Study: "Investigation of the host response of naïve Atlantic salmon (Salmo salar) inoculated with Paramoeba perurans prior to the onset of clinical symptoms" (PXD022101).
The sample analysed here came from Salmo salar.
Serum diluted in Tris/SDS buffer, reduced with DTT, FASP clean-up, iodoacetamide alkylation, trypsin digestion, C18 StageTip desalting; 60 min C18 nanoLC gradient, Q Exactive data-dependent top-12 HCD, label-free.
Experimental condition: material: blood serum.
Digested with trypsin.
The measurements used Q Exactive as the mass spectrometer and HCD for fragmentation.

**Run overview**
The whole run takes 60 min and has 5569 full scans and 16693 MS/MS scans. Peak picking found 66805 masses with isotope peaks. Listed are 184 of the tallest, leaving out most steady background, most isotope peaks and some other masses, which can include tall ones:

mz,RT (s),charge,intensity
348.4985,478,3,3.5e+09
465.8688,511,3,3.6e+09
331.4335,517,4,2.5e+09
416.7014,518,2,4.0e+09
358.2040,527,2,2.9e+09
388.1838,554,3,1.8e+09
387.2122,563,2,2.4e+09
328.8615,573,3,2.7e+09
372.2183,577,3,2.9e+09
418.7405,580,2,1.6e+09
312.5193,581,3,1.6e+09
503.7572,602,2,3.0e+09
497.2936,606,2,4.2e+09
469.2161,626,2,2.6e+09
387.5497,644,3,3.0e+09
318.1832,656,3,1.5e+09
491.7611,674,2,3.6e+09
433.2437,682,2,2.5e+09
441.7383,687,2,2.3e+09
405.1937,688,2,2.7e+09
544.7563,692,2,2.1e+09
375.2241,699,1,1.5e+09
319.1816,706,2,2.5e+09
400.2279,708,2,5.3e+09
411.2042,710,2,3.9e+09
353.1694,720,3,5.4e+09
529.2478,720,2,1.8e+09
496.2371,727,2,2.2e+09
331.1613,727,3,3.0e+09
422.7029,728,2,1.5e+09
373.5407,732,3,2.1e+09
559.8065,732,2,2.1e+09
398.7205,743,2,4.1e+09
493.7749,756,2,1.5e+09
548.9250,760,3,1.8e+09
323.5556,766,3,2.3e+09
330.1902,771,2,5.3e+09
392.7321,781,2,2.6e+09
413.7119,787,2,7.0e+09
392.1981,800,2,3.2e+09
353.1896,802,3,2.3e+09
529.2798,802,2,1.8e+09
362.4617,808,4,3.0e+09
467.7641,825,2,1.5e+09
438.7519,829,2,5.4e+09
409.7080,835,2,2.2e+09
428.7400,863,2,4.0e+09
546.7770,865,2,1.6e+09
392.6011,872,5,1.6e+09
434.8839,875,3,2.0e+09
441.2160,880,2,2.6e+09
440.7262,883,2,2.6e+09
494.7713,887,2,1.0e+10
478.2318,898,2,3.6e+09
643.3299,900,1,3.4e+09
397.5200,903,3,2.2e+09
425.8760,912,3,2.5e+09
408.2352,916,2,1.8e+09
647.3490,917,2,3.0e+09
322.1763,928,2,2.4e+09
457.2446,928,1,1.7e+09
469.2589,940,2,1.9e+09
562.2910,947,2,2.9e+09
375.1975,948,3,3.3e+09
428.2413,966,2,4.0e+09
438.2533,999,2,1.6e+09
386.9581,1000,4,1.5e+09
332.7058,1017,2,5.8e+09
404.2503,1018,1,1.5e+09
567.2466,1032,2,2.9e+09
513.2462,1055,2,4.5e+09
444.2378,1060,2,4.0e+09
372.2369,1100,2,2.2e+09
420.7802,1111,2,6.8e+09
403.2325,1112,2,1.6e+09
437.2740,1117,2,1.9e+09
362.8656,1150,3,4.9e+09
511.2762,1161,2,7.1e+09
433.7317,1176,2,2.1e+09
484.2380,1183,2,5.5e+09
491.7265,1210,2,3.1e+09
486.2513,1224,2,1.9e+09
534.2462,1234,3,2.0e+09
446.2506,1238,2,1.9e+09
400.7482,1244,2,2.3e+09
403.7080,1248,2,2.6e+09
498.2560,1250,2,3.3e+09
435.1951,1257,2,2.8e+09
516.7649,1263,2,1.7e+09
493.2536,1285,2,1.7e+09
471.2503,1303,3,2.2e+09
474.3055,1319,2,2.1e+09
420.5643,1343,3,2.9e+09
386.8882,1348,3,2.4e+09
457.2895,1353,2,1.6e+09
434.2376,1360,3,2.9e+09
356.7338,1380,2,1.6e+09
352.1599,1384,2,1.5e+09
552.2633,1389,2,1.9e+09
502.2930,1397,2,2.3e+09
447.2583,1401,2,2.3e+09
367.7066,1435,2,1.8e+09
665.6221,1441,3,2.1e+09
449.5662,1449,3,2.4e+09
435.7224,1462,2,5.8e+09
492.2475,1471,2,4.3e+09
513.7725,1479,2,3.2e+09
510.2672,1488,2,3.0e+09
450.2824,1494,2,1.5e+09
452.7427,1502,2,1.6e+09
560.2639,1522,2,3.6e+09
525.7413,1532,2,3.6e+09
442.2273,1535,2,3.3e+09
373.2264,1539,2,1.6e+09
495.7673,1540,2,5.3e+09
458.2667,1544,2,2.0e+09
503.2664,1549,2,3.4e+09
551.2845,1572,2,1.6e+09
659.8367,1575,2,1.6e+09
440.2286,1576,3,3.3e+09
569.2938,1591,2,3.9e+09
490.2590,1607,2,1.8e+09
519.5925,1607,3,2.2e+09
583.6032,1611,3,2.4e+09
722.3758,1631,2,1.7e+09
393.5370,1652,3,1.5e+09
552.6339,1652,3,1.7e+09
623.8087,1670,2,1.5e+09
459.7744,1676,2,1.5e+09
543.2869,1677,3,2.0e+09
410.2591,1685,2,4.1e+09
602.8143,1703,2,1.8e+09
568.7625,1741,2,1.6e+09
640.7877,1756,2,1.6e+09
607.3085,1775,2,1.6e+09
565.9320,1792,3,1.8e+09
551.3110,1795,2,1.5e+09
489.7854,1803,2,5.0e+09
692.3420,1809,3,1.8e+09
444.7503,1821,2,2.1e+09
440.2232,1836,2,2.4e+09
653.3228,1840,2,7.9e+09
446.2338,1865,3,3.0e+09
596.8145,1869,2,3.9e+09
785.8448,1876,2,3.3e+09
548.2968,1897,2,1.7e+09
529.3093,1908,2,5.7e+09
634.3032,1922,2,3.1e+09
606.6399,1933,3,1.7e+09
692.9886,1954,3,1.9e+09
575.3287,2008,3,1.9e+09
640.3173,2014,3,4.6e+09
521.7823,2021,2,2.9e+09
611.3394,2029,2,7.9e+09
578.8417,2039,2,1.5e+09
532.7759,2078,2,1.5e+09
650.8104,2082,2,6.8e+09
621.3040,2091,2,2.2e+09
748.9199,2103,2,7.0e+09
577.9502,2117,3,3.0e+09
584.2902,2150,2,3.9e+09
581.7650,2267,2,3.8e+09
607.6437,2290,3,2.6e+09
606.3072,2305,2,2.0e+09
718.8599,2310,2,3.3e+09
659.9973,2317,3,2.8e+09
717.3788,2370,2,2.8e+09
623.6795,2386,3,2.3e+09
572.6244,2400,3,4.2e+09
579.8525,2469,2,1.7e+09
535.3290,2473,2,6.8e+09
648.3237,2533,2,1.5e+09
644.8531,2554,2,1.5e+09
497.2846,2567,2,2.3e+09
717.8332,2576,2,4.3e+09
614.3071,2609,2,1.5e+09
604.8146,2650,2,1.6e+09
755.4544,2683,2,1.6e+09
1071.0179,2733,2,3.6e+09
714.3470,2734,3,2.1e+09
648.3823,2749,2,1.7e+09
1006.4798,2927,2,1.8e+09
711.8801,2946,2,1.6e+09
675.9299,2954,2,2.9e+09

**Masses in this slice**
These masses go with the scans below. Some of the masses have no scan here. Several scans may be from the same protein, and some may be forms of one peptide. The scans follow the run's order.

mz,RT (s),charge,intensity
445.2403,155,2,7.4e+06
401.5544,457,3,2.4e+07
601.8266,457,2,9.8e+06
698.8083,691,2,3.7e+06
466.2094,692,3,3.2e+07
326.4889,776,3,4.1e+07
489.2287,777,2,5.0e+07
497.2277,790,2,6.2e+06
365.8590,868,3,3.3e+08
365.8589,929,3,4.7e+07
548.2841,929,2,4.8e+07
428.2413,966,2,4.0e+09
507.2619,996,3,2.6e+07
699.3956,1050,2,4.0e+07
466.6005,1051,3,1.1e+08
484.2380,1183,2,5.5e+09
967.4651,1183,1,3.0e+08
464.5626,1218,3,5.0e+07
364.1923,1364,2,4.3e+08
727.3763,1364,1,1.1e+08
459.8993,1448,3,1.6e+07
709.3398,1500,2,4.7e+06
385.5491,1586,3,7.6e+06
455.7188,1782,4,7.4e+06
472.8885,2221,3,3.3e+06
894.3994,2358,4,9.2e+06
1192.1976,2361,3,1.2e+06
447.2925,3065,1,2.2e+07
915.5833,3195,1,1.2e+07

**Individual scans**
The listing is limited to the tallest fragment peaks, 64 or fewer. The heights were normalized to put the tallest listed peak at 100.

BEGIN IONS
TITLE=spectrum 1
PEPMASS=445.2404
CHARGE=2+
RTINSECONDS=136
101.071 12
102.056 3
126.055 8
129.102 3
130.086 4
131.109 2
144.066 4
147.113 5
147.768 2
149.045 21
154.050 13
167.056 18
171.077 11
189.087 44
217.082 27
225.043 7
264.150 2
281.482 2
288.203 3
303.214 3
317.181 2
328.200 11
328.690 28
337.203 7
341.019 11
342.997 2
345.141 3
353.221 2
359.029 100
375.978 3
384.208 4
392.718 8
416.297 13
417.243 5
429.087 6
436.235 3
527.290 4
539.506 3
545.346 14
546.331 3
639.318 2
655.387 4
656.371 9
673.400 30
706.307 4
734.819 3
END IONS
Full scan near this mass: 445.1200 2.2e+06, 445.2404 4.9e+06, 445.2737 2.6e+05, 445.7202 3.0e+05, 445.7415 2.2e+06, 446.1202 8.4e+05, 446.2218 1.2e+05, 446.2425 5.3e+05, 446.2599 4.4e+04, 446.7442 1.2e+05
Ranking:
1. SEQELRK, probability 0.99
From: Serotransferrin-1 (tf1, P80426) (or a close relative)
Fragment assignments:
101.071  imm(Q)
102.056  imm(E)
129.102  y1-H2O
130.086  y1-NH3
147.113  y1
189.087  a2
217.082  b2
303.214  y2
328.200  y5-H2O²⁺
328.690  y5-NH3²⁺
337.203  y5²⁺
345.141  b3
392.718  y6-H2O²⁺
416.297  y3
436.235  p-H2O²⁺
545.346  y4
655.387  y5-H2O
656.371  y5-NH3
673.400  y5

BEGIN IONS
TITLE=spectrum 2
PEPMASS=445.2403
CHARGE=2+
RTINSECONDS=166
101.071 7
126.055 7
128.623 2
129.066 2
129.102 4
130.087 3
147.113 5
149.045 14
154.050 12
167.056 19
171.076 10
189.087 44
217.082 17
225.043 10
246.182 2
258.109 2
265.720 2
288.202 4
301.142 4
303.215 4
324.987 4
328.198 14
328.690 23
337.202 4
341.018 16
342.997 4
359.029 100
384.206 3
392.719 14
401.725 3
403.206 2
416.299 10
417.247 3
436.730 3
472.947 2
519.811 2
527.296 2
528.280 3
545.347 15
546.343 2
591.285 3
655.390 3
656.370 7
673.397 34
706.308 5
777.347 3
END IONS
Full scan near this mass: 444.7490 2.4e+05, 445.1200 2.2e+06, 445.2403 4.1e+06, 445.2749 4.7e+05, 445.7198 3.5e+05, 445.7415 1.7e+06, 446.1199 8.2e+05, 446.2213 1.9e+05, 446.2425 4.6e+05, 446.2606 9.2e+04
The same precursor as scan 1. Recurring here: that scan's b2, y1, y2, y3, y4, y5 and y5²⁺.
Ranking:
1. SEQELRK, probability 0.99
From: Serotransferrin-1 (tf1, P80426) (or a close relative)
Fragment assignments:
101.071  imm(Q)
129.102  y1-H2O
130.087  y1-NH3
147.113  y1
189.087  a2
217.082  b2
258.109  internal EQ
303.215  y2
328.198  y5-H2O²⁺
328.690  y5-NH3²⁺
337.202  y5²⁺
392.719  y6-H2O²⁺
401.725  y6²⁺
416.299  y3
436.730  p-NH3²⁺
527.296  internal QELR
545.347  y4
655.390  y5-H2O
656.370  y5-NH3
673.397  y5

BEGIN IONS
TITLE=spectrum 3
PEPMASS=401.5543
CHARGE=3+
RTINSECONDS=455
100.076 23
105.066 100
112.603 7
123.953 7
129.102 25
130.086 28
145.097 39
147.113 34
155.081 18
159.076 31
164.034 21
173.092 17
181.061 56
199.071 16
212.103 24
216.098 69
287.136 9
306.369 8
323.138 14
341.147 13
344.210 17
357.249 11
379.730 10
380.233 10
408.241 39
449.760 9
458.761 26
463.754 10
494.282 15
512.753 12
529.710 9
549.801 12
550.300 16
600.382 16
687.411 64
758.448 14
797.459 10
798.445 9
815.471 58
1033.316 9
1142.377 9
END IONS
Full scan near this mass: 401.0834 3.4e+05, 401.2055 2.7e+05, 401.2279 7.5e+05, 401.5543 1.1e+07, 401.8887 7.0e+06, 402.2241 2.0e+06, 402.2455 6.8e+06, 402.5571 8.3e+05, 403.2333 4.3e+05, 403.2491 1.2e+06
Ranking:
1. SQATGASSRPIK, probability 0.99
From: a variant or close relative of Serotransferrin-1 (tf1, P80426)
Fragment assignments:
129.102  y1-H2O
130.086  y1-NH3
145.097  internal AT-CO
147.113  y1
155.081  internal AT-H2O
159.076  internal TG
173.092  internal AT
199.071  b2-NH3
216.098  b2
287.136  b3
344.210  y6²⁺
357.249  y3
379.730  y7²⁺
408.241  y8²⁺
449.760  y9-H2O²⁺
458.761  y9²⁺
494.282  y10²⁺
549.801  y11-NH3²⁺
600.382  y5
687.411  y6
758.448  y7
797.459  y8-H2O
798.445  y8-NH3
815.471  y8

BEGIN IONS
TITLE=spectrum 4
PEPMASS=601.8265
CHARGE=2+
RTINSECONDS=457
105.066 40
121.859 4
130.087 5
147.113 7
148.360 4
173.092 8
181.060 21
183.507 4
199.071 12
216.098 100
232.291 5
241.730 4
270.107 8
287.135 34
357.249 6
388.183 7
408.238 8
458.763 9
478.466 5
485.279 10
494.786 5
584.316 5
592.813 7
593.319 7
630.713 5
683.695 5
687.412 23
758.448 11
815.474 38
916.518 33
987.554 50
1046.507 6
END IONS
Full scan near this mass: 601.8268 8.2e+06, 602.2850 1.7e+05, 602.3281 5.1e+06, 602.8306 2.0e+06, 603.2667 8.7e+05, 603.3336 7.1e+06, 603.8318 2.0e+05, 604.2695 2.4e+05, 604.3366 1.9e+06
The same neutral mass as scan 3, at another charge and at about the same time. Recurring here: that scan's b3, y1, y3, y6, y7, y8, y8²⁺ and y9²⁺.
Ranking:
1. SQATGASSRPIK, probability 0.99
From: a variant or close relative of Serotransferrin-1 (tf1, P80426)
Fragment assignments:
130.087  y1-NH3
147.113  y1
173.092  internal AT
199.071  b2-NH3
216.098  b2
270.107  b3-NH3
287.135  b3
357.249  y3
388.183  b4
408.238  y8²⁺
458.763  y9²⁺
485.279  y10-H2O²⁺
592.813  p-H2O²⁺
593.319  p-NH3²⁺
687.412  y6
758.448  y7
815.474  y8
916.518  y9
987.554  y10

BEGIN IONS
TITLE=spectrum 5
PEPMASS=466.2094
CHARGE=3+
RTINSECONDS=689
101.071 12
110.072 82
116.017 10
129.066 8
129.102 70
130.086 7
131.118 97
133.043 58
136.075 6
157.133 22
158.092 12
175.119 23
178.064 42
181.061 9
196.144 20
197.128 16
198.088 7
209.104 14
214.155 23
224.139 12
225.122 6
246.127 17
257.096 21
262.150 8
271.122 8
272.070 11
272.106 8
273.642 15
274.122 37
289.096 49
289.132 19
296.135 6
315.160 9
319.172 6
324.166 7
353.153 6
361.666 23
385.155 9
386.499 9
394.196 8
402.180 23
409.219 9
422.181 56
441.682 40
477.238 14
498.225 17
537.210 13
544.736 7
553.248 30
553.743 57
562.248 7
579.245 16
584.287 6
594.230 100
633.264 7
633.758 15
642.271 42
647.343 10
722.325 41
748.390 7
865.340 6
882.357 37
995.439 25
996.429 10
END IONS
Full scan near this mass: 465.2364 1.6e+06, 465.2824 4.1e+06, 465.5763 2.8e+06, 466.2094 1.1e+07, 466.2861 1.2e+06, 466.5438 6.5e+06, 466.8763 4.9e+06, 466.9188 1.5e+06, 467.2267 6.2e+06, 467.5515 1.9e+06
Ranking:
1. LC(cam)QLC(cam)KGDC(cam)SR, probability 0.99
From: Serotransferrin-1 (tf1, P80426) (or a close relative)
Fragment assignments:
101.071  imm(Q)
133.043  imm(C(cam))
158.092  y1-NH3
175.119  y1
246.127  a2
262.150  y2
274.122  b2
289.096  internal C(cam)Q
289.132  internal C(cam)K
353.153  y6-NH3²⁺
361.666  y6²⁺
385.155  b3-NH3
402.180  b3
422.181  y3
441.682  y7²⁺
498.225  y8²⁺
537.210  y4
553.248  y9-H2O²⁺
553.743  y9-NH3²⁺
562.248  y9²⁺
594.230  y5
633.264  y10-H2O²⁺
633.758  y10-NH3²⁺
642.271  y10²⁺
722.325  y6
882.357  y7
995.439  y8

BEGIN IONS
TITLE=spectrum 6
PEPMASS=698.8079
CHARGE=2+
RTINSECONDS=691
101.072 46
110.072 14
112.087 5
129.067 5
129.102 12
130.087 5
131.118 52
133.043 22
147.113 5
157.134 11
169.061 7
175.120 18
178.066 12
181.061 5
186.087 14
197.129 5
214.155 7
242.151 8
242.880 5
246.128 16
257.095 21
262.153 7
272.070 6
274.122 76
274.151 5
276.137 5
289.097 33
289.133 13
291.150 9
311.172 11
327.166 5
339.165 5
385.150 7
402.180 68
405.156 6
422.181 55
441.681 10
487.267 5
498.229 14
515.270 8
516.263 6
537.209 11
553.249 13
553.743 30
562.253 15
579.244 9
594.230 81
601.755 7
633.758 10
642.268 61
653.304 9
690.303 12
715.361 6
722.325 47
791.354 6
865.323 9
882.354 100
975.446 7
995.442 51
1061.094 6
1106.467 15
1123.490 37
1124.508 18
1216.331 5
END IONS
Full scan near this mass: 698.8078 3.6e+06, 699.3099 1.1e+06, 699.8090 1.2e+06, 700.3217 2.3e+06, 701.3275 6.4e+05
Same neutral mass as scan 5, in a different charge state and at about the same time. Recurring here: scan 5's y5, y6, y7, y7²⁺, y8, y8²⁺, y9²⁺ and y10²⁺.
Ranking:
1. LC(cam)QLC(cam)KGDC(cam)SR, probability 0.99
From: Serotransferrin-1 (tf1, P80426) (or a close relative)
Fragment assignments:
101.072  imm(Q)
112.087  imm(R-NH3)
133.043  imm(C(cam))
175.120  y1
214.155  internal QL-CO
242.151  internal QL
246.128  a2
262.153  y2
274.122  b2
289.097  internal C(cam)Q
289.133  internal C(cam)K
385.150  b3-NH3
402.180  b3
405.156  y3-NH3
422.181  y3
441.681  y7²⁺
487.267  a4
498.229  y8²⁺
515.270  b4
537.209  y4
553.249  y9-H2O²⁺
553.743  y9-NH3²⁺
562.253  y9²⁺
594.230  y5
633.758  y10-NH3²⁺
642.268  y10²⁺
690.303  p-NH3²⁺
722.325  y6
865.323  y7-NH3
882.354  y7
975.446  b8
995.442  y8
1106.467  y9-NH3
1123.490  y9

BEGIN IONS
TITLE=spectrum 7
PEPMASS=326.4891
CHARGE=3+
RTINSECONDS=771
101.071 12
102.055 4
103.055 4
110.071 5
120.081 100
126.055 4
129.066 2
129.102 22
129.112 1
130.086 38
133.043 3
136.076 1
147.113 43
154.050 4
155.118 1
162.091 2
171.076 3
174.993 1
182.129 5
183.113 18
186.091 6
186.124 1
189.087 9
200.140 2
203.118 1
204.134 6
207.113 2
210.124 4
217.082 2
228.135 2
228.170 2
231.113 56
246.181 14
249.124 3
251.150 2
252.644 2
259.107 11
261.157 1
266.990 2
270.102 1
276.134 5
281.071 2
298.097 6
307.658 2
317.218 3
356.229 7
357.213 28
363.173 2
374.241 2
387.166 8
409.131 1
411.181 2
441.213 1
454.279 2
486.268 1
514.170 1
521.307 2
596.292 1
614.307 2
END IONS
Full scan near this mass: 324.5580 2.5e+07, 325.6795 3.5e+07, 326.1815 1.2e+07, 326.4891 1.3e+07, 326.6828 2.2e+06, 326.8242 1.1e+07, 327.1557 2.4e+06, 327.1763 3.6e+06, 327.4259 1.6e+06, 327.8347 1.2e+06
Ranking:
1. FSEC(cam)HLGK, probability 0.99
From: a variant or close relative of Serotransferrin-1 (tf1, P80426)
Fragment assignments:
102.055  imm(E)
110.071  imm(H)
120.081  imm(F)
129.102  y1-H2O
130.086  y1-NH3
133.043  imm(C(cam))
147.113  y1
186.124  y2-H2O
189.087  internal SE-CO
204.134  y2
207.113  a2
217.082  internal SE
251.150  internal HL
270.102  internal C(cam)H-CO
298.097  internal C(cam)H
307.658  y5²⁺
317.218  y3
363.173  y6-H2O²⁺
411.181  internal C(cam)HL
454.279  y4
514.170  internal SEC(cam)H
614.307  y5

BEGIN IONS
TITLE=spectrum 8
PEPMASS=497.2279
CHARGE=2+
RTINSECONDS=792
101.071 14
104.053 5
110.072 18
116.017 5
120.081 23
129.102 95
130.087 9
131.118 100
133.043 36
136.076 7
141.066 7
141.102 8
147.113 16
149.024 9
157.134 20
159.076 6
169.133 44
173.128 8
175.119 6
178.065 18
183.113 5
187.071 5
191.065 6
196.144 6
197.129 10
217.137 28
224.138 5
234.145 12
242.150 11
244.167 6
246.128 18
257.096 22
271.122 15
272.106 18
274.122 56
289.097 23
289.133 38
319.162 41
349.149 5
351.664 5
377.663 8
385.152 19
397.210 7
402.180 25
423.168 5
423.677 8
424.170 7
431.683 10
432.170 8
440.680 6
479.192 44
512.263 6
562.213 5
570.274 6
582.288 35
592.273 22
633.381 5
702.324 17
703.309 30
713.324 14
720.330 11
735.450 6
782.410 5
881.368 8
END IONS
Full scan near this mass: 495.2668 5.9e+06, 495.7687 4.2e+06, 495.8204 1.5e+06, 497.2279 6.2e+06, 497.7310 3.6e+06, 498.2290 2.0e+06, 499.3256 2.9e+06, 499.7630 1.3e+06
Compared with scan 6, this peptide measures about 403.16 Da lighter. Recurring here: that scan's b2 and b3. Moved by the same mass: scan 6's y5 to 191.065 (y2 here), y6 to 319.162 (y3 here), y7 to 479.192 (y4 here), y8 to 592.273 (y5 here), y9 to 720.330 (y6 here).
Ranking:
1. LC(cam)QLC(cam)KGD, probability 0.99
From: Serotransferrin-1 (tf1, P80426) (or a close relative)
Fragment assignments:
101.071  imm(Q)
133.043  imm(C(cam))
191.065  y2
246.128  a2
274.122  b2
319.162  y3
351.664  y6-H2O²⁺
385.152  b3-NH3
402.180  b3
431.683  y7-H2O²⁺
432.170  y7-NH3²⁺
440.680  y7²⁺
479.192  y4
562.213  internal C(cam)QLC(cam)
592.273  y5
702.324  y6-H2O
703.309  y6-NH3
720.330  y6

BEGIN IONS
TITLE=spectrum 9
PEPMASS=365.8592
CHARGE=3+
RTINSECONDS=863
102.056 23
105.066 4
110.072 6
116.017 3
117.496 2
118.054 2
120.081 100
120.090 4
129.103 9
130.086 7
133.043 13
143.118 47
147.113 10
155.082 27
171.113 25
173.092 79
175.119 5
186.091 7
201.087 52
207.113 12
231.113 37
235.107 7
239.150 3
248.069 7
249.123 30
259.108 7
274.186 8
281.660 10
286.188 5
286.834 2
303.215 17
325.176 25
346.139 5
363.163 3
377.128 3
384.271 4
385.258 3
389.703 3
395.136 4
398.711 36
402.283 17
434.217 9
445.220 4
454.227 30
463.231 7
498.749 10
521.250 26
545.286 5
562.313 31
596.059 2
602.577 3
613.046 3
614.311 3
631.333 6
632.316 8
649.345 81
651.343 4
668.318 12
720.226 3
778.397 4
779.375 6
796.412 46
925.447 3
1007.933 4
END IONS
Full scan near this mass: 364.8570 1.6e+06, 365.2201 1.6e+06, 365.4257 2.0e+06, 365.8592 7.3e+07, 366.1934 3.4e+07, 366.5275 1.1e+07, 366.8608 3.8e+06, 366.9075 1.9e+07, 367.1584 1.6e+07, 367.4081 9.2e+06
Ranking:
1. VAEFSC(cam)VRK, probability 0.99
From: Serotransferrin-1 (tf1, P80426) (or a close relative)
Fragment assignments:
102.056  imm(E)
120.081  imm(F)
129.103  y1-H2O
130.086  y1-NH3
133.043  imm(C(cam))
143.118  a2
147.113  y1
171.113  b2
173.092  internal AE-CO
201.087  internal AE
207.113  internal FS-CO
235.107  internal FS
248.069  internal SC(cam)
281.660  y4²⁺
286.188  y2-NH3
303.215  y2
325.176  y5²⁺
377.128  internal FSC(cam)-H2O
384.271  y3-H2O
385.258  y3-NH3
389.703  y6-H2O²⁺
395.136  internal FSC(cam)
398.711  y6²⁺
402.283  y3
454.227  y7-H2O²⁺
463.231  y7²⁺
498.749  y8²⁺
545.286  y4-NH3
562.313  y4
631.333  y5-H2O
632.316  y5-NH3
649.345  y5
778.397  y6-H2O
796.412  y6
925.447  y7

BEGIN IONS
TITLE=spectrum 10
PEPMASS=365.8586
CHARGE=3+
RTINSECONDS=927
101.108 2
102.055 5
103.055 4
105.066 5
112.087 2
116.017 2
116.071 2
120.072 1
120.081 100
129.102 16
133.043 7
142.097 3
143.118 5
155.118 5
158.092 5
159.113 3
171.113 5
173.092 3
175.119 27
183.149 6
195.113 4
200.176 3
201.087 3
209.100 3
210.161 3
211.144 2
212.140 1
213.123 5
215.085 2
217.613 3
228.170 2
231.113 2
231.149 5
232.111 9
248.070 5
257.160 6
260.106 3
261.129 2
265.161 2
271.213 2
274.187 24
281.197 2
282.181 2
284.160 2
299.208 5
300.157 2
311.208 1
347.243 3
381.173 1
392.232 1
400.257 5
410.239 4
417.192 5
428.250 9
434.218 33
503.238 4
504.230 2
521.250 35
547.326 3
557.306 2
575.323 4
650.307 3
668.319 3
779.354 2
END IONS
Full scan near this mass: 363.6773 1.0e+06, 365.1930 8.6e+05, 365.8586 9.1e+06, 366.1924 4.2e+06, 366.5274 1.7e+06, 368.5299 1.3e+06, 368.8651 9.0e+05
Ranking:
1. KVAEFSC(cam)VR, probability 0.99
From: Serotransferrin-1 (tf1, P80426) (or a close relative)
Fragment assignments:
101.108  a1
102.055  imm(E)
112.087  imm(R-NH3)
120.081  imm(F)
133.043  imm(C(cam))
143.118  internal VA-CO
158.092  y1-NH3
171.113  internal VA
173.092  internal AE-CO
175.119  y1
200.176  a2
201.087  internal AE
209.100  y3-NH3²⁺
210.161  b2-H2O
211.144  b2-NH3
217.613  y3²⁺
228.170  b2
232.111  internal C(cam)V-CO
248.070  internal SC(cam)
257.160  y2-NH3
260.106  internal C(cam)V
261.129  y4²⁺
271.213  a3
274.187  y2
281.197  b3-H2O
282.181  b3-NH3
299.208  b3
300.157  internal VAE
400.257  a4
410.239  b4-H2O
417.192  y3-NH3
428.250  b4
434.218  y3
503.238  y4-H2O
521.250  y4
547.326  a5
557.306  b5-H2O
575.323  b5
650.307  y5-H2O
668.319  y5
779.354  y6-H2O

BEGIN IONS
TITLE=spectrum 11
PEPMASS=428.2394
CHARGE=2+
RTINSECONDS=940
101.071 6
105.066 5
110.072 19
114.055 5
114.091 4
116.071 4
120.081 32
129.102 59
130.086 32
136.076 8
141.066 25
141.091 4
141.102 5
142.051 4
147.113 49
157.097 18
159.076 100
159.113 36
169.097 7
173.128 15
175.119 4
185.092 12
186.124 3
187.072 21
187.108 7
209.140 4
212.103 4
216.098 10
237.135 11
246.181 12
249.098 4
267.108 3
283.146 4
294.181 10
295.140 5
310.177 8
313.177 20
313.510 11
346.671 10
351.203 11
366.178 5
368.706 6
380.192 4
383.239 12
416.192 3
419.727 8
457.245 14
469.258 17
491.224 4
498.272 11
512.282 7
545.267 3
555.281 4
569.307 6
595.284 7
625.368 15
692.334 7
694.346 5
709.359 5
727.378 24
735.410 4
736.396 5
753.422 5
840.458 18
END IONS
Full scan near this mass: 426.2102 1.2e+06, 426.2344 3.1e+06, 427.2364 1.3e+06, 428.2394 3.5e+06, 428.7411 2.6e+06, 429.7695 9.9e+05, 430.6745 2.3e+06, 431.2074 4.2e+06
Ranking: unidentified

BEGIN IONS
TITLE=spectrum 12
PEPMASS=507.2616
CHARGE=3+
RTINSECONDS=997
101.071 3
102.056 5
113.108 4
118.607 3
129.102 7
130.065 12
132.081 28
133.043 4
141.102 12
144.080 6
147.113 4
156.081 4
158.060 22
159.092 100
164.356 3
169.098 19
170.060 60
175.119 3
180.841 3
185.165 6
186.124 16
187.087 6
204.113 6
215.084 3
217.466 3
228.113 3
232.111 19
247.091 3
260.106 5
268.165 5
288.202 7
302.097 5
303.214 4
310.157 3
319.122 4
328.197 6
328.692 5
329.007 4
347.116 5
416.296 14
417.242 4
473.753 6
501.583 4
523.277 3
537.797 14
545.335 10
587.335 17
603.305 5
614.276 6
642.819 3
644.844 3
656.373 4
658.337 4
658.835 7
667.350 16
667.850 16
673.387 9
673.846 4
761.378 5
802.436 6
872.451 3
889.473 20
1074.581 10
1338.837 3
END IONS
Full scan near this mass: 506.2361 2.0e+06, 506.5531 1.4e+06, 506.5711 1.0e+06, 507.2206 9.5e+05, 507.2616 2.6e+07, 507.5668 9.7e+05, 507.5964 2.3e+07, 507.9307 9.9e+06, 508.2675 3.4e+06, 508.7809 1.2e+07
Against scan 1, the neutral mass is about 630.30 Da heavier. Shared peaks include scan 1's y1, y2, y3, y4 and y5.
Ranking:
1. WC(cam)VK(cam)SEQELRK, probability 0.75
2. something unlisted, probability 0.25
From: Serotransferrin-1 (tf1, P80426) (or a close relative), if the peptide is right
Fragment assignments:
101.071  imm(Q)
102.056  imm(E)
129.102  y1-H2O
133.043  imm(C(cam))
147.113  y1
159.092  imm(W)
232.111  internal C(cam)V-CO
260.106  internal C(cam)V
303.214  y2
319.122  a2
328.197  y5-H2O²⁺
328.692  y5-NH3²⁺
347.116  b2
416.296  y3
501.583  p-NH3³⁺
537.797  y8²⁺
545.335  y4
587.335  y9²⁺
614.276  b4-NH3
656.373  y5-NH3
658.337  y10-H2O²⁺
658.835  y10-NH3²⁺
667.350  y10²⁺
667.850  y10²⁺+i
673.387  y5
802.436  y6
872.451  y7-NH3
889.473  y7
1074.581  y8

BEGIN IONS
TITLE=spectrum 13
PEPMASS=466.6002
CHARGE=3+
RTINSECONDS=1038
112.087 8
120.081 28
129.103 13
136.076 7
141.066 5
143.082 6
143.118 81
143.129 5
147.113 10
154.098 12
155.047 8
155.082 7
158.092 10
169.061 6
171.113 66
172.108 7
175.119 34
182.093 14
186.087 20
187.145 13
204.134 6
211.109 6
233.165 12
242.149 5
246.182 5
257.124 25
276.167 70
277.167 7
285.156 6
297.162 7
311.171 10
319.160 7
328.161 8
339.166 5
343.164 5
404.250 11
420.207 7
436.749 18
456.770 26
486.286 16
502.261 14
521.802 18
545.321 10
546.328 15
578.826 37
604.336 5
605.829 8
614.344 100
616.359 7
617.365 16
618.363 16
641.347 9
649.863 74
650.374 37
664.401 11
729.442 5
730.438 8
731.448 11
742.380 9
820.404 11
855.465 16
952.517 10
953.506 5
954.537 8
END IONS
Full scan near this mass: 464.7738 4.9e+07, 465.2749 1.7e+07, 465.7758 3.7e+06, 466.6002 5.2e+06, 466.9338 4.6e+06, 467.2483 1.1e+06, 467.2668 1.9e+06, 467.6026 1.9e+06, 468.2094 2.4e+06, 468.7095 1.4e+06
Ranking:
1. VAANAVITRPETR, probability 0.99
From: a variant or close relative of Serotransferrin-1 (tf1, P80426)
Fragment assignments:
112.087  imm(R-NH3)
143.082  internal AA
143.118  a2
158.092  y1-NH3
171.113  b2
175.119  y1
186.087  internal AN
242.149  b3
257.124  internal AAN
276.167  y2
285.156  internal NAV
328.161  internal AANA
339.166  b4-NH3
436.749  y7²⁺
486.286  y8²⁺
502.261  y4
521.802  y9²⁺
578.826  y10²⁺
605.829  y11-NH3²⁺
614.344  y11²⁺
649.863  y12²⁺
742.380  y6-NH3
855.465  y7-NH3
954.537  y8-NH3

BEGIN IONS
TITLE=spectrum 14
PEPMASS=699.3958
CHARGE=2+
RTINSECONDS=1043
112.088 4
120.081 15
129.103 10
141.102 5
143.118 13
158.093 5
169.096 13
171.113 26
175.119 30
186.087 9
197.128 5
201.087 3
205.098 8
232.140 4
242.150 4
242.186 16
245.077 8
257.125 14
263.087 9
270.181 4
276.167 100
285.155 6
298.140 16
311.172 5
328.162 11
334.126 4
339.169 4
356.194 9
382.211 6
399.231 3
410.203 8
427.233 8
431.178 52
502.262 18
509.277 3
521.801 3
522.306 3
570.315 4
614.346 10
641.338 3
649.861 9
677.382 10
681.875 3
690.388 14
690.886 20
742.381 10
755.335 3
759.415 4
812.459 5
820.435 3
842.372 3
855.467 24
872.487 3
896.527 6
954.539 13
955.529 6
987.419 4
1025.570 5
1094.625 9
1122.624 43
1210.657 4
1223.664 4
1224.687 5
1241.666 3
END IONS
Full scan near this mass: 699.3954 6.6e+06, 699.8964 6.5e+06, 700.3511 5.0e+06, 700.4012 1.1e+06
Same neutral mass as scan 13, in a different charge state and at about the same time. Recurring here: scan 13's b2, b3, y1, y2, y4, y9²⁺, y11²⁺ and y12²⁺.
Ranking:
1. VAANAVITRPETR, probability 0.99
From: a variant or close relative of Serotransferrin-1 (tf1, P80426)
Fragment assignments:
112.088  imm(R-NH3)
143.118  a2
158.093  y1-NH3
171.113  b2
175.119  y1
186.087  internal AN
242.150  b3
257.125  internal AAN
276.167  y2
285.155  internal NAV
328.162  internal AANA
339.169  b4-NH3
356.194  b4
410.203  b5-NH3
427.233  b5
502.262  y4
509.277  b6-NH3
521.801  y9²⁺
522.306  y9²⁺+i
570.315  y10-NH3²⁺
614.346  y11²⁺
641.338  y5-NH3
649.861  y12²⁺
690.388  p-H2O²⁺
690.886  p-NH3²⁺
742.381  y6-NH3
759.415  y6
855.467  y7-NH3
872.487  y7
896.527  b9
954.539  y8-NH3
1025.570  y9-NH3
1094.625  a11
1122.624  b11
1210.657  y11-NH3
1223.664  b12

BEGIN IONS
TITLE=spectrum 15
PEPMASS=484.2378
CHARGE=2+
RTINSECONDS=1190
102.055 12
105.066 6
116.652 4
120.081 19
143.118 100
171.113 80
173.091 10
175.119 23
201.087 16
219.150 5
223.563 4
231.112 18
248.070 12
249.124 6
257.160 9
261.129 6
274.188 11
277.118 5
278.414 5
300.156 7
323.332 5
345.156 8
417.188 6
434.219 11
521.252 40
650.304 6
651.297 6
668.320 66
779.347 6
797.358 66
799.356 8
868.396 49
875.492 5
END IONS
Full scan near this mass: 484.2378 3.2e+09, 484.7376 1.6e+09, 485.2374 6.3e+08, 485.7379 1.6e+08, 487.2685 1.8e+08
Against scan 10, this peptide measures about 128.09 Da lighter. Recurring here: that scan's y1, y2, y3, y4, y4²⁺ and y5. Shifted by that mass: scan 10's b3 to 171.113 (b2 here), b4 to 300.156 (b3 here).
Ranking:
1. VAEFSC(cam)VR, probability 0.99
From: Serotransferrin-1 (tf1, P80426) (or a close relative)
Fragment assignments:
102.055  imm(E)
120.081  imm(F)
143.118  a2
171.113  b2
173.091  internal AE-CO
175.119  y1
201.087  internal AE
248.070  internal SC(cam)
249.124  internal EF-CO
257.160  y2-NH3
261.129  y4²⁺
274.188  y2
277.118  internal EF
300.156  b3
417.188  y3-NH3
434.219  y3
521.252  y4
650.304  y5-H2O
651.297  y5-NH3
668.320  y5
779.347  y6-H2O
797.358  y6
868.396  y7

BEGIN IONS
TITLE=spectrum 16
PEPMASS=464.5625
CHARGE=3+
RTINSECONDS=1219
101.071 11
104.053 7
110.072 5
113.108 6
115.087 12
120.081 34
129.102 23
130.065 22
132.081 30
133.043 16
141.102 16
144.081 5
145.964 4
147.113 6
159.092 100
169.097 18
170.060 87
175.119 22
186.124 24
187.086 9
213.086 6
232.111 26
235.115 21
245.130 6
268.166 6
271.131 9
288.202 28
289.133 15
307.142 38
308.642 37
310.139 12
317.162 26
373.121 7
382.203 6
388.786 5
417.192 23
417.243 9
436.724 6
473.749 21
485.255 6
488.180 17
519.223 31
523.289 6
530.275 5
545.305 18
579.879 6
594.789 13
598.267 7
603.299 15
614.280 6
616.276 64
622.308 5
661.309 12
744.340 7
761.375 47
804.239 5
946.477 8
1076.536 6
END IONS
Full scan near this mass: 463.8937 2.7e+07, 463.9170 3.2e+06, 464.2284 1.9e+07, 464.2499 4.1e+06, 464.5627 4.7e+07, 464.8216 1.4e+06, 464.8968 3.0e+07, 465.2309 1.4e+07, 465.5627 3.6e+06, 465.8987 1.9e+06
Ranking:
1. WC(cam)VK(cam)SEQELR, probability 0.75
2. something unlisted, probability 0.25
From: Serotransferrin-1 (tf1, P80426) (or a close relative), if the peptide is right
Fragment assignments:
101.071  imm(Q)
133.043  imm(C(cam))
159.092  imm(W)
175.119  y1
288.202  y2
417.243  y3
473.749  y7²⁺
523.289  y8²⁺
545.305  y4
594.789  y9-NH3²⁺
603.299  y9²⁺
614.280  b4-NH3
744.340  y6-NH3
761.375  y6
946.477  y7

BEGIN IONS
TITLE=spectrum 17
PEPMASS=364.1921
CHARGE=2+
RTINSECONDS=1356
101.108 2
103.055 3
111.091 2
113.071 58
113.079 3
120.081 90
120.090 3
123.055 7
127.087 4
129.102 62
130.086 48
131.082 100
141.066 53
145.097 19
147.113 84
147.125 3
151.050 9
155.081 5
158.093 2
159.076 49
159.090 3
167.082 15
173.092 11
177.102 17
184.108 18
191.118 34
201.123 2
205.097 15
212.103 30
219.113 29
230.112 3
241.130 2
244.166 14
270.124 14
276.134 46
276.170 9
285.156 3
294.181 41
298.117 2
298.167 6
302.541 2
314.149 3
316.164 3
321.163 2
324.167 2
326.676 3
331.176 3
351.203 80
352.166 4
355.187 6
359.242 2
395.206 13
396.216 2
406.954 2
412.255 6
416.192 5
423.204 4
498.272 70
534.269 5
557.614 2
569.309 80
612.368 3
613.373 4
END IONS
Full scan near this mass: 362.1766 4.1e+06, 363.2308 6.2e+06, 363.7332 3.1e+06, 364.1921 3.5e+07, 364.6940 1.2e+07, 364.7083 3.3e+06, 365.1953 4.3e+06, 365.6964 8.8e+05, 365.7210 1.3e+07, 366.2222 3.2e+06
Ranking:
1. GTAFGFK, probability 0.99
From: Serotransferrin-1 (tf1, P80426) (or a close relative)
Fragment assignments:
101.108  imm(K)
120.081  imm(F)
129.102  y1-H2O
130.086  y1-NH3
131.082  a2
141.066  b2-H2O
145.097  internal TA-CO
147.113  y1
155.081  internal TA-H2O
159.076  b2
173.092  internal TA
177.102  internal FG-CO
191.118  internal AF-CO
205.097  internal FG
212.103  b3-H2O
219.113  internal AF
230.112  b3
276.134  internal AFG
276.170  y2-H2O
285.156  y5²⁺
294.181  y2
326.676  y6-H2O²⁺
351.203  y3
352.166  internal FGF
355.187  p-H2O²⁺
416.192  b5-H2O
423.204  internal AFGF
498.272  y4
569.309  y5

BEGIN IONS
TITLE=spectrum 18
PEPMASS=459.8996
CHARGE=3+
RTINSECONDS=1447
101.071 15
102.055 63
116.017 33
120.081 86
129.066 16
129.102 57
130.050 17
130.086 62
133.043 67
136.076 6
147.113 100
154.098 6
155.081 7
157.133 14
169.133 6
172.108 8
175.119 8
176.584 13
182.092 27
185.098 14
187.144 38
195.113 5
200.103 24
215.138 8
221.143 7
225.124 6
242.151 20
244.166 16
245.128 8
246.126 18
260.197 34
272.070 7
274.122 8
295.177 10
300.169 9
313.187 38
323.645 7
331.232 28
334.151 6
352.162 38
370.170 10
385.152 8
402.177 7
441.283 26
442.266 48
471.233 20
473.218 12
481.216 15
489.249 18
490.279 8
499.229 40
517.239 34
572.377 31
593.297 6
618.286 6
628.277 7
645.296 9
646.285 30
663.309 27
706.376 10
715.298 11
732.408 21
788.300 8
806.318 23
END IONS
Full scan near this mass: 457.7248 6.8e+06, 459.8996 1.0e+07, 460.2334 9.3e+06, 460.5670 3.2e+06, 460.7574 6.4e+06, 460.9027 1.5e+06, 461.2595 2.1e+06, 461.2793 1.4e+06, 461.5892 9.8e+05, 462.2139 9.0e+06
Ranking:
1. KD(-h2o)GSFEC(cam)IQAIK, probability 0.60
2. KDGS(-h2o)FEC(cam)IQAIK, probability 0.30
From: Serotransferrin-1 (tf1, P80426) (or a close relative)
Fragment assignments for the leading candidate:
101.071  imm(Q)
102.055  imm(E)
120.081  imm(F)
129.102  y1-H2O
130.086  y1-NH3
133.043  imm(C(cam))
147.113  y1
172.108  internal QA-CO
176.584  b4-H2O²⁺
200.103  internal QA
242.151  internal IQ
246.126  internal C(cam)I-CO
260.197  y2
274.122  internal C(cam)I
313.187  internal IQA
323.645  b6²⁺
331.232  y3
352.162  b4-H2O
370.170  b4
402.177  internal C(cam)IQ
441.283  y4-H2O
442.266  y4-NH3
473.218  internal C(cam)IQA
489.249  a5
499.229  b5-H2O
517.239  b5
572.377  y5
618.286  a6
628.277  b6-H2O
646.285  b6
732.408  y6
788.300  b7-H2O
806.318  b7

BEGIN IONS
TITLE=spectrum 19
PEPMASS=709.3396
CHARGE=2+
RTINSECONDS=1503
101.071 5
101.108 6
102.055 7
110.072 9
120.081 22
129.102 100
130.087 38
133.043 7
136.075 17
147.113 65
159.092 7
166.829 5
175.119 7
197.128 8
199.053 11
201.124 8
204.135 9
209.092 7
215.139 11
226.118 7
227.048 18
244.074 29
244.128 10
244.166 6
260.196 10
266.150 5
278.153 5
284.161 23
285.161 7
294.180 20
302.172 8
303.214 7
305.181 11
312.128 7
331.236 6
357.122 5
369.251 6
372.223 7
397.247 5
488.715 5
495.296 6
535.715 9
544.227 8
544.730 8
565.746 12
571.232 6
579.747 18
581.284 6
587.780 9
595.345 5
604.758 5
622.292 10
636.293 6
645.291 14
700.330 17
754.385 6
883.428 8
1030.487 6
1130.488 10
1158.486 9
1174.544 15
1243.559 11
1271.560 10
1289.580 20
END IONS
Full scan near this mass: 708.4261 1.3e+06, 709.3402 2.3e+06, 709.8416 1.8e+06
Ranking:
1. KDGSFEC(cam)IQAIK with a sodium ion in place of a proton (+21.982 Da); the site is not settled, probability 0.90
From: Serotransferrin-1 (tf1, P80426) (or a close relative)
Fragment assignments:
101.071  imm(Q)
101.108  a1
120.081  imm(F)
129.102  y1-H2O
130.087  y1-NH3
133.043  imm(C(cam))
147.113  y1
226.118  b2-H2O
244.128  b2
260.196  y2
331.236  y3
535.715  b9-NH3²⁺
544.227  b9²⁺
544.730  b9²⁺+i
571.232  b10-NH3²⁺
579.747  b10²⁺
587.780  y10²⁺
636.293  b11²⁺
645.291  y11²⁺
700.330  p-H2O²⁺
883.428  y7
1030.487  y8
1130.488  a10
1158.486  b10
1174.544  y10
1271.560  b11
1289.580  y11

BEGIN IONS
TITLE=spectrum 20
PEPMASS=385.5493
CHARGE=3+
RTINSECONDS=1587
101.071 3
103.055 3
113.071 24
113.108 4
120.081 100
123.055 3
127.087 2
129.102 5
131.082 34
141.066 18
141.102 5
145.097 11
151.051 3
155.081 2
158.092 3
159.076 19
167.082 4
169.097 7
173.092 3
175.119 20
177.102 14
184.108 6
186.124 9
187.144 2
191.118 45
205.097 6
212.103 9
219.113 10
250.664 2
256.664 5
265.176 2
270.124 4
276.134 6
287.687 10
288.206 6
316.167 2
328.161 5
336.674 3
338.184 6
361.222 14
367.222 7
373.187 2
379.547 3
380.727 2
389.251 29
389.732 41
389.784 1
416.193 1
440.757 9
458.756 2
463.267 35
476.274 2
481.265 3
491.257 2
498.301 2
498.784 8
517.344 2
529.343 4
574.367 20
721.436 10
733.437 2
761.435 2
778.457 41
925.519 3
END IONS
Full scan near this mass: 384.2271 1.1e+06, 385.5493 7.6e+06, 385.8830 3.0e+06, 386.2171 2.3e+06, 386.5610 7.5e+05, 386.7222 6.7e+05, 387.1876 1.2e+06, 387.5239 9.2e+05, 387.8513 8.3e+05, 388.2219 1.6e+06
Compared with scan 17, this peptide measures about 427.26 Da heavier. The peaks in common include scan 17's b2. Shifted by that mass, divided by the ion's charge: scan 17's y1 to 574.367 (y4 here), y2 to 721.436 (y5 here), y3 to 778.457 (y6 here), y4 to 925.519 (y7 here), y5²⁺ to 498.784 (y8²⁺ here).
Ranking:
1. GTAFGFK(cam)TLR, probability 0.90
From: Serotransferrin-1 (tf1, P80426) (or a close relative)
Fragment assignments:
120.081  imm(F)
131.082  a2
141.066  b2-H2O
145.097  internal TA-CO
155.081  internal TA-H2O
158.092  y1-NH3
159.076  b2
173.092  internal TA
175.119  y1
177.102  internal FG-CO
186.124  y3-H2O²⁺
191.118  internal AF-CO
205.097  internal FG
212.103  b3-H2O
219.113  internal AF
276.134  internal AFG
287.687  y4²⁺
288.206  y2
361.222  y5²⁺
379.547  p-H2O³⁺
380.727  y6-H2O²⁺
389.251  y3
389.732  y6²⁺
416.193  b5-H2O
463.267  y7²⁺
498.784  y8²⁺
574.367  y4
721.436  y5
761.435  y6-NH3
778.457  y6
925.519  y7

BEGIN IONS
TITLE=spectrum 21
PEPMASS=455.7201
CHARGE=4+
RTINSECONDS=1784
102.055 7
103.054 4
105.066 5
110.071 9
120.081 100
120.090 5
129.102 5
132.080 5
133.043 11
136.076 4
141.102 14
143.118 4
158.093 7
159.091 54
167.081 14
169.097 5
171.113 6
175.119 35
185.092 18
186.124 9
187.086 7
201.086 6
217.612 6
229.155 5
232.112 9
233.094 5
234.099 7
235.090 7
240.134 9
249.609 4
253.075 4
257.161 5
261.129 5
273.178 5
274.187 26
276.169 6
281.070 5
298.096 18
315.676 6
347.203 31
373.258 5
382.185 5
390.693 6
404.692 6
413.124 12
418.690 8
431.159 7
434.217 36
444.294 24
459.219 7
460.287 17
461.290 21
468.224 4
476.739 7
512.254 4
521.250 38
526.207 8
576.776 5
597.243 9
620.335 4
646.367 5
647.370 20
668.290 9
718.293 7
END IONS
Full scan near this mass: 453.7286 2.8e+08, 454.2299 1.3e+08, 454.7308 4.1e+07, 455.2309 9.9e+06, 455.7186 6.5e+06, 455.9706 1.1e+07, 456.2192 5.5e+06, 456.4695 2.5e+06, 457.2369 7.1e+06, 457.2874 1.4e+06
Against scan 10, this peptide measures about 724.30 Da heavier. Shared peaks include that scan's y1, y2, y3, y3²⁺, y4 and y4²⁺.
Ranking:
1. C(cam)HDLAAK(cam)VAEFSC(cam)VR, probability 0.70
2. something unlisted, probability 0.30
From: Serotransferrin-1 (tf1, P80426) (or a close relative), if the peptide is right
Fragment assignments:
102.055  imm(E)
110.071  imm(H)
120.081  imm(F)
133.043  a1
143.118  internal VA-CO
158.093  y1-NH3
171.113  internal VA
175.119  y1
201.086  internal AE
217.612  y3²⁺
257.161  y2-NH3
261.129  y4²⁺
274.187  y2
298.096  b2
413.124  b3
418.690  b7-NH3²⁺
434.217  y3
468.224  b8-NH3²⁺
476.739  b8²⁺
512.254  b9²⁺
521.250  y4
526.207  b4
576.776  b10²⁺
597.243  b5

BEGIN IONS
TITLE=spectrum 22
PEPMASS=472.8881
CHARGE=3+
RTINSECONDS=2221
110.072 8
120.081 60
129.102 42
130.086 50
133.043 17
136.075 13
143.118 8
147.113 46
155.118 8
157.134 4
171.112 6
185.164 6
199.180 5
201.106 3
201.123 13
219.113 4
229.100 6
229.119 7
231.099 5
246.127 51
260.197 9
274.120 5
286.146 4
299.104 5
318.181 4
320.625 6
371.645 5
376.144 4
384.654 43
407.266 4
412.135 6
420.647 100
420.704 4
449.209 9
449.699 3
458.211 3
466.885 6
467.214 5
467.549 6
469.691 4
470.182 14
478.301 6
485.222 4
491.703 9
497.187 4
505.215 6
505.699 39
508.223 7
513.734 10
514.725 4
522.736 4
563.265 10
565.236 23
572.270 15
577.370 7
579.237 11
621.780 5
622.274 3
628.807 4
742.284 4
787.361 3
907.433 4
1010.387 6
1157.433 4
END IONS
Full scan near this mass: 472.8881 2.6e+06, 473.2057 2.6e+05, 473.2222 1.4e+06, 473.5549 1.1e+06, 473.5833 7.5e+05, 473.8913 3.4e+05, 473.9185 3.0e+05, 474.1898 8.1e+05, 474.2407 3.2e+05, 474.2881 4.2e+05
Ranking: unknown

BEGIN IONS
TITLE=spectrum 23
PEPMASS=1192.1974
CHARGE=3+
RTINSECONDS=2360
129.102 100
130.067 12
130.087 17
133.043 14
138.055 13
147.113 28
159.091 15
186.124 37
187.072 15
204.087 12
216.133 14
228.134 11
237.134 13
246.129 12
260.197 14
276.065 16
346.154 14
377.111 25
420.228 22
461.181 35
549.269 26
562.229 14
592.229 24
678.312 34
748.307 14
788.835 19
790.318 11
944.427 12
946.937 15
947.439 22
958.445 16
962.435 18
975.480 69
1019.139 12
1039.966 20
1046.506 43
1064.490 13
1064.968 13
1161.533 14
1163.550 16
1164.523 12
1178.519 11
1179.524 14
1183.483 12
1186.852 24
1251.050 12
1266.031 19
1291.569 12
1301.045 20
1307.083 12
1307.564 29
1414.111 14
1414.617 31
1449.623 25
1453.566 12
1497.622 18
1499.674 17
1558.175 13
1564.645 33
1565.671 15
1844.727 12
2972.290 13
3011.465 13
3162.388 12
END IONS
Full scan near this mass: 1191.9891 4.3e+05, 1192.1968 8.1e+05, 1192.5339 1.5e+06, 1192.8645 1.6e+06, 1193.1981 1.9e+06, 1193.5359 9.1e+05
Ranking:
1. GKC(cam)DTWTINSFADGESKIDC(cam)QDAPTVEEC(cam)IK, probability 0.99
From: a variant or close relative of Serotransferrin-1 (tf1, P80426)
Fragment assignments:
129.102  y1-H2O
130.087  y1-NH3
133.043  imm(C(cam))
147.113  y1
159.091  imm(W)
186.124  b2
187.072  internal AD
216.133  internal SK
228.134  internal IN
260.197  y2
276.065  internal C(cam)D
346.154  b3
377.111  internal C(cam)DT
420.228  y3
461.181  b4
549.269  y4
562.229  b5
678.312  y5
748.307  b6
944.427  b8-H2O
946.937  y16²⁺
947.439  y16²⁺+i
958.445  y8-NH3
962.435  b8
975.480  y8
1039.966  y18²⁺
1046.506  y9
1161.533  y10
1307.083  y23²⁺
1449.623  y12
1564.645  y13

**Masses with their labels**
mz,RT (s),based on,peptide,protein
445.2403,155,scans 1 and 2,SEQELRK,tf1 (or a close relative)
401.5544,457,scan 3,SQATGASSRPIK,a variant or close relative of tf1
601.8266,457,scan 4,SQATGASSRPIK,a variant or close relative of tf1
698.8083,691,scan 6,LC(cam)QLC(cam)KGDC(cam)SR,tf1 (or a close relative)
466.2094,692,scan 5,LC(cam)QLC(cam)KGDC(cam)SR,tf1 (or a close relative)
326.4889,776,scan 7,FSEC(cam)HLGK,a variant or close relative of tf1
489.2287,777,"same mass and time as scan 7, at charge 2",FSEC(cam)HLGK,a variant or close relative of tf1
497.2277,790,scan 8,LC(cam)QLC(cam)KGD,tf1 (or a close relative)
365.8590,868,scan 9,VAEFSC(cam)VRK,tf1 (or a close relative)
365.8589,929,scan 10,KVAEFSC(cam)VR,tf1 (or a close relative)
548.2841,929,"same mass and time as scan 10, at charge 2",KVAEFSC(cam)VR,tf1 (or a close relative)
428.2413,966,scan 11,no label,-
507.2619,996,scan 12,WC(cam)VK(cam)SEQELRK (uncertain),"tf1 (or a close relative), if the peptide is right"
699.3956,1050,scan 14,VAANAVITRPETR,a variant or close relative of tf1
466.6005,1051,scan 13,VAANAVITRPETR,a variant or close relative of tf1
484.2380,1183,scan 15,VAEFSC(cam)VR,tf1 (or a close relative)
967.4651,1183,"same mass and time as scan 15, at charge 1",VAEFSC(cam)VR,tf1 (or a close relative)
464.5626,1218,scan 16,WC(cam)VK(cam)SEQELR (uncertain),"tf1 (or a close relative), if the peptide is right"
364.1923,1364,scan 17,GTAFGFK,tf1 (or a close relative)
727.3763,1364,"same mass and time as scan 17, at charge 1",GTAFGFK,tf1 (or a close relative)
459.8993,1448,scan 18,KD(-h2o)GSFEC(cam)IQAIK (site uncertain),tf1 (or a close relative)
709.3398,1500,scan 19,"KDGSFEC(cam)IQAIK and a sodium ion in place of a proton (+21.982 Da), position not fixed by the fragments",tf1 (or a close relative)
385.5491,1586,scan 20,GTAFGFK(cam)TLR,tf1 (or a close relative)
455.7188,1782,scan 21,C(cam)HDLAAK(cam)VAEFSC(cam)VR (uncertain),"tf1 (or a close relative), if the peptide is right"
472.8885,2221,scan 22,no label,-
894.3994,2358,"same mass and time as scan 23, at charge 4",GKC(cam)DTWTINSFADGESKIDC(cam)QDAPTVEEC(cam)IK,a variant or close relative of tf1
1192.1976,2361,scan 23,GKC(cam)DTWTINSFADGESKIDC(cam)QDAPTVEEC(cam)IK,a variant or close relative of tf1
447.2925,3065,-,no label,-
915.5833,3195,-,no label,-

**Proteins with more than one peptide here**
- Scans 1, 2, 3, 4, 5, 6, 7, 8, 9, 10, 13, 14, 15, 17, 18, 19, 20 and 23: 13 peptides of Serotransferrin-1 (tf1, P80426) or of its close relatives. Scans 12, 16 and 21 may belong here too.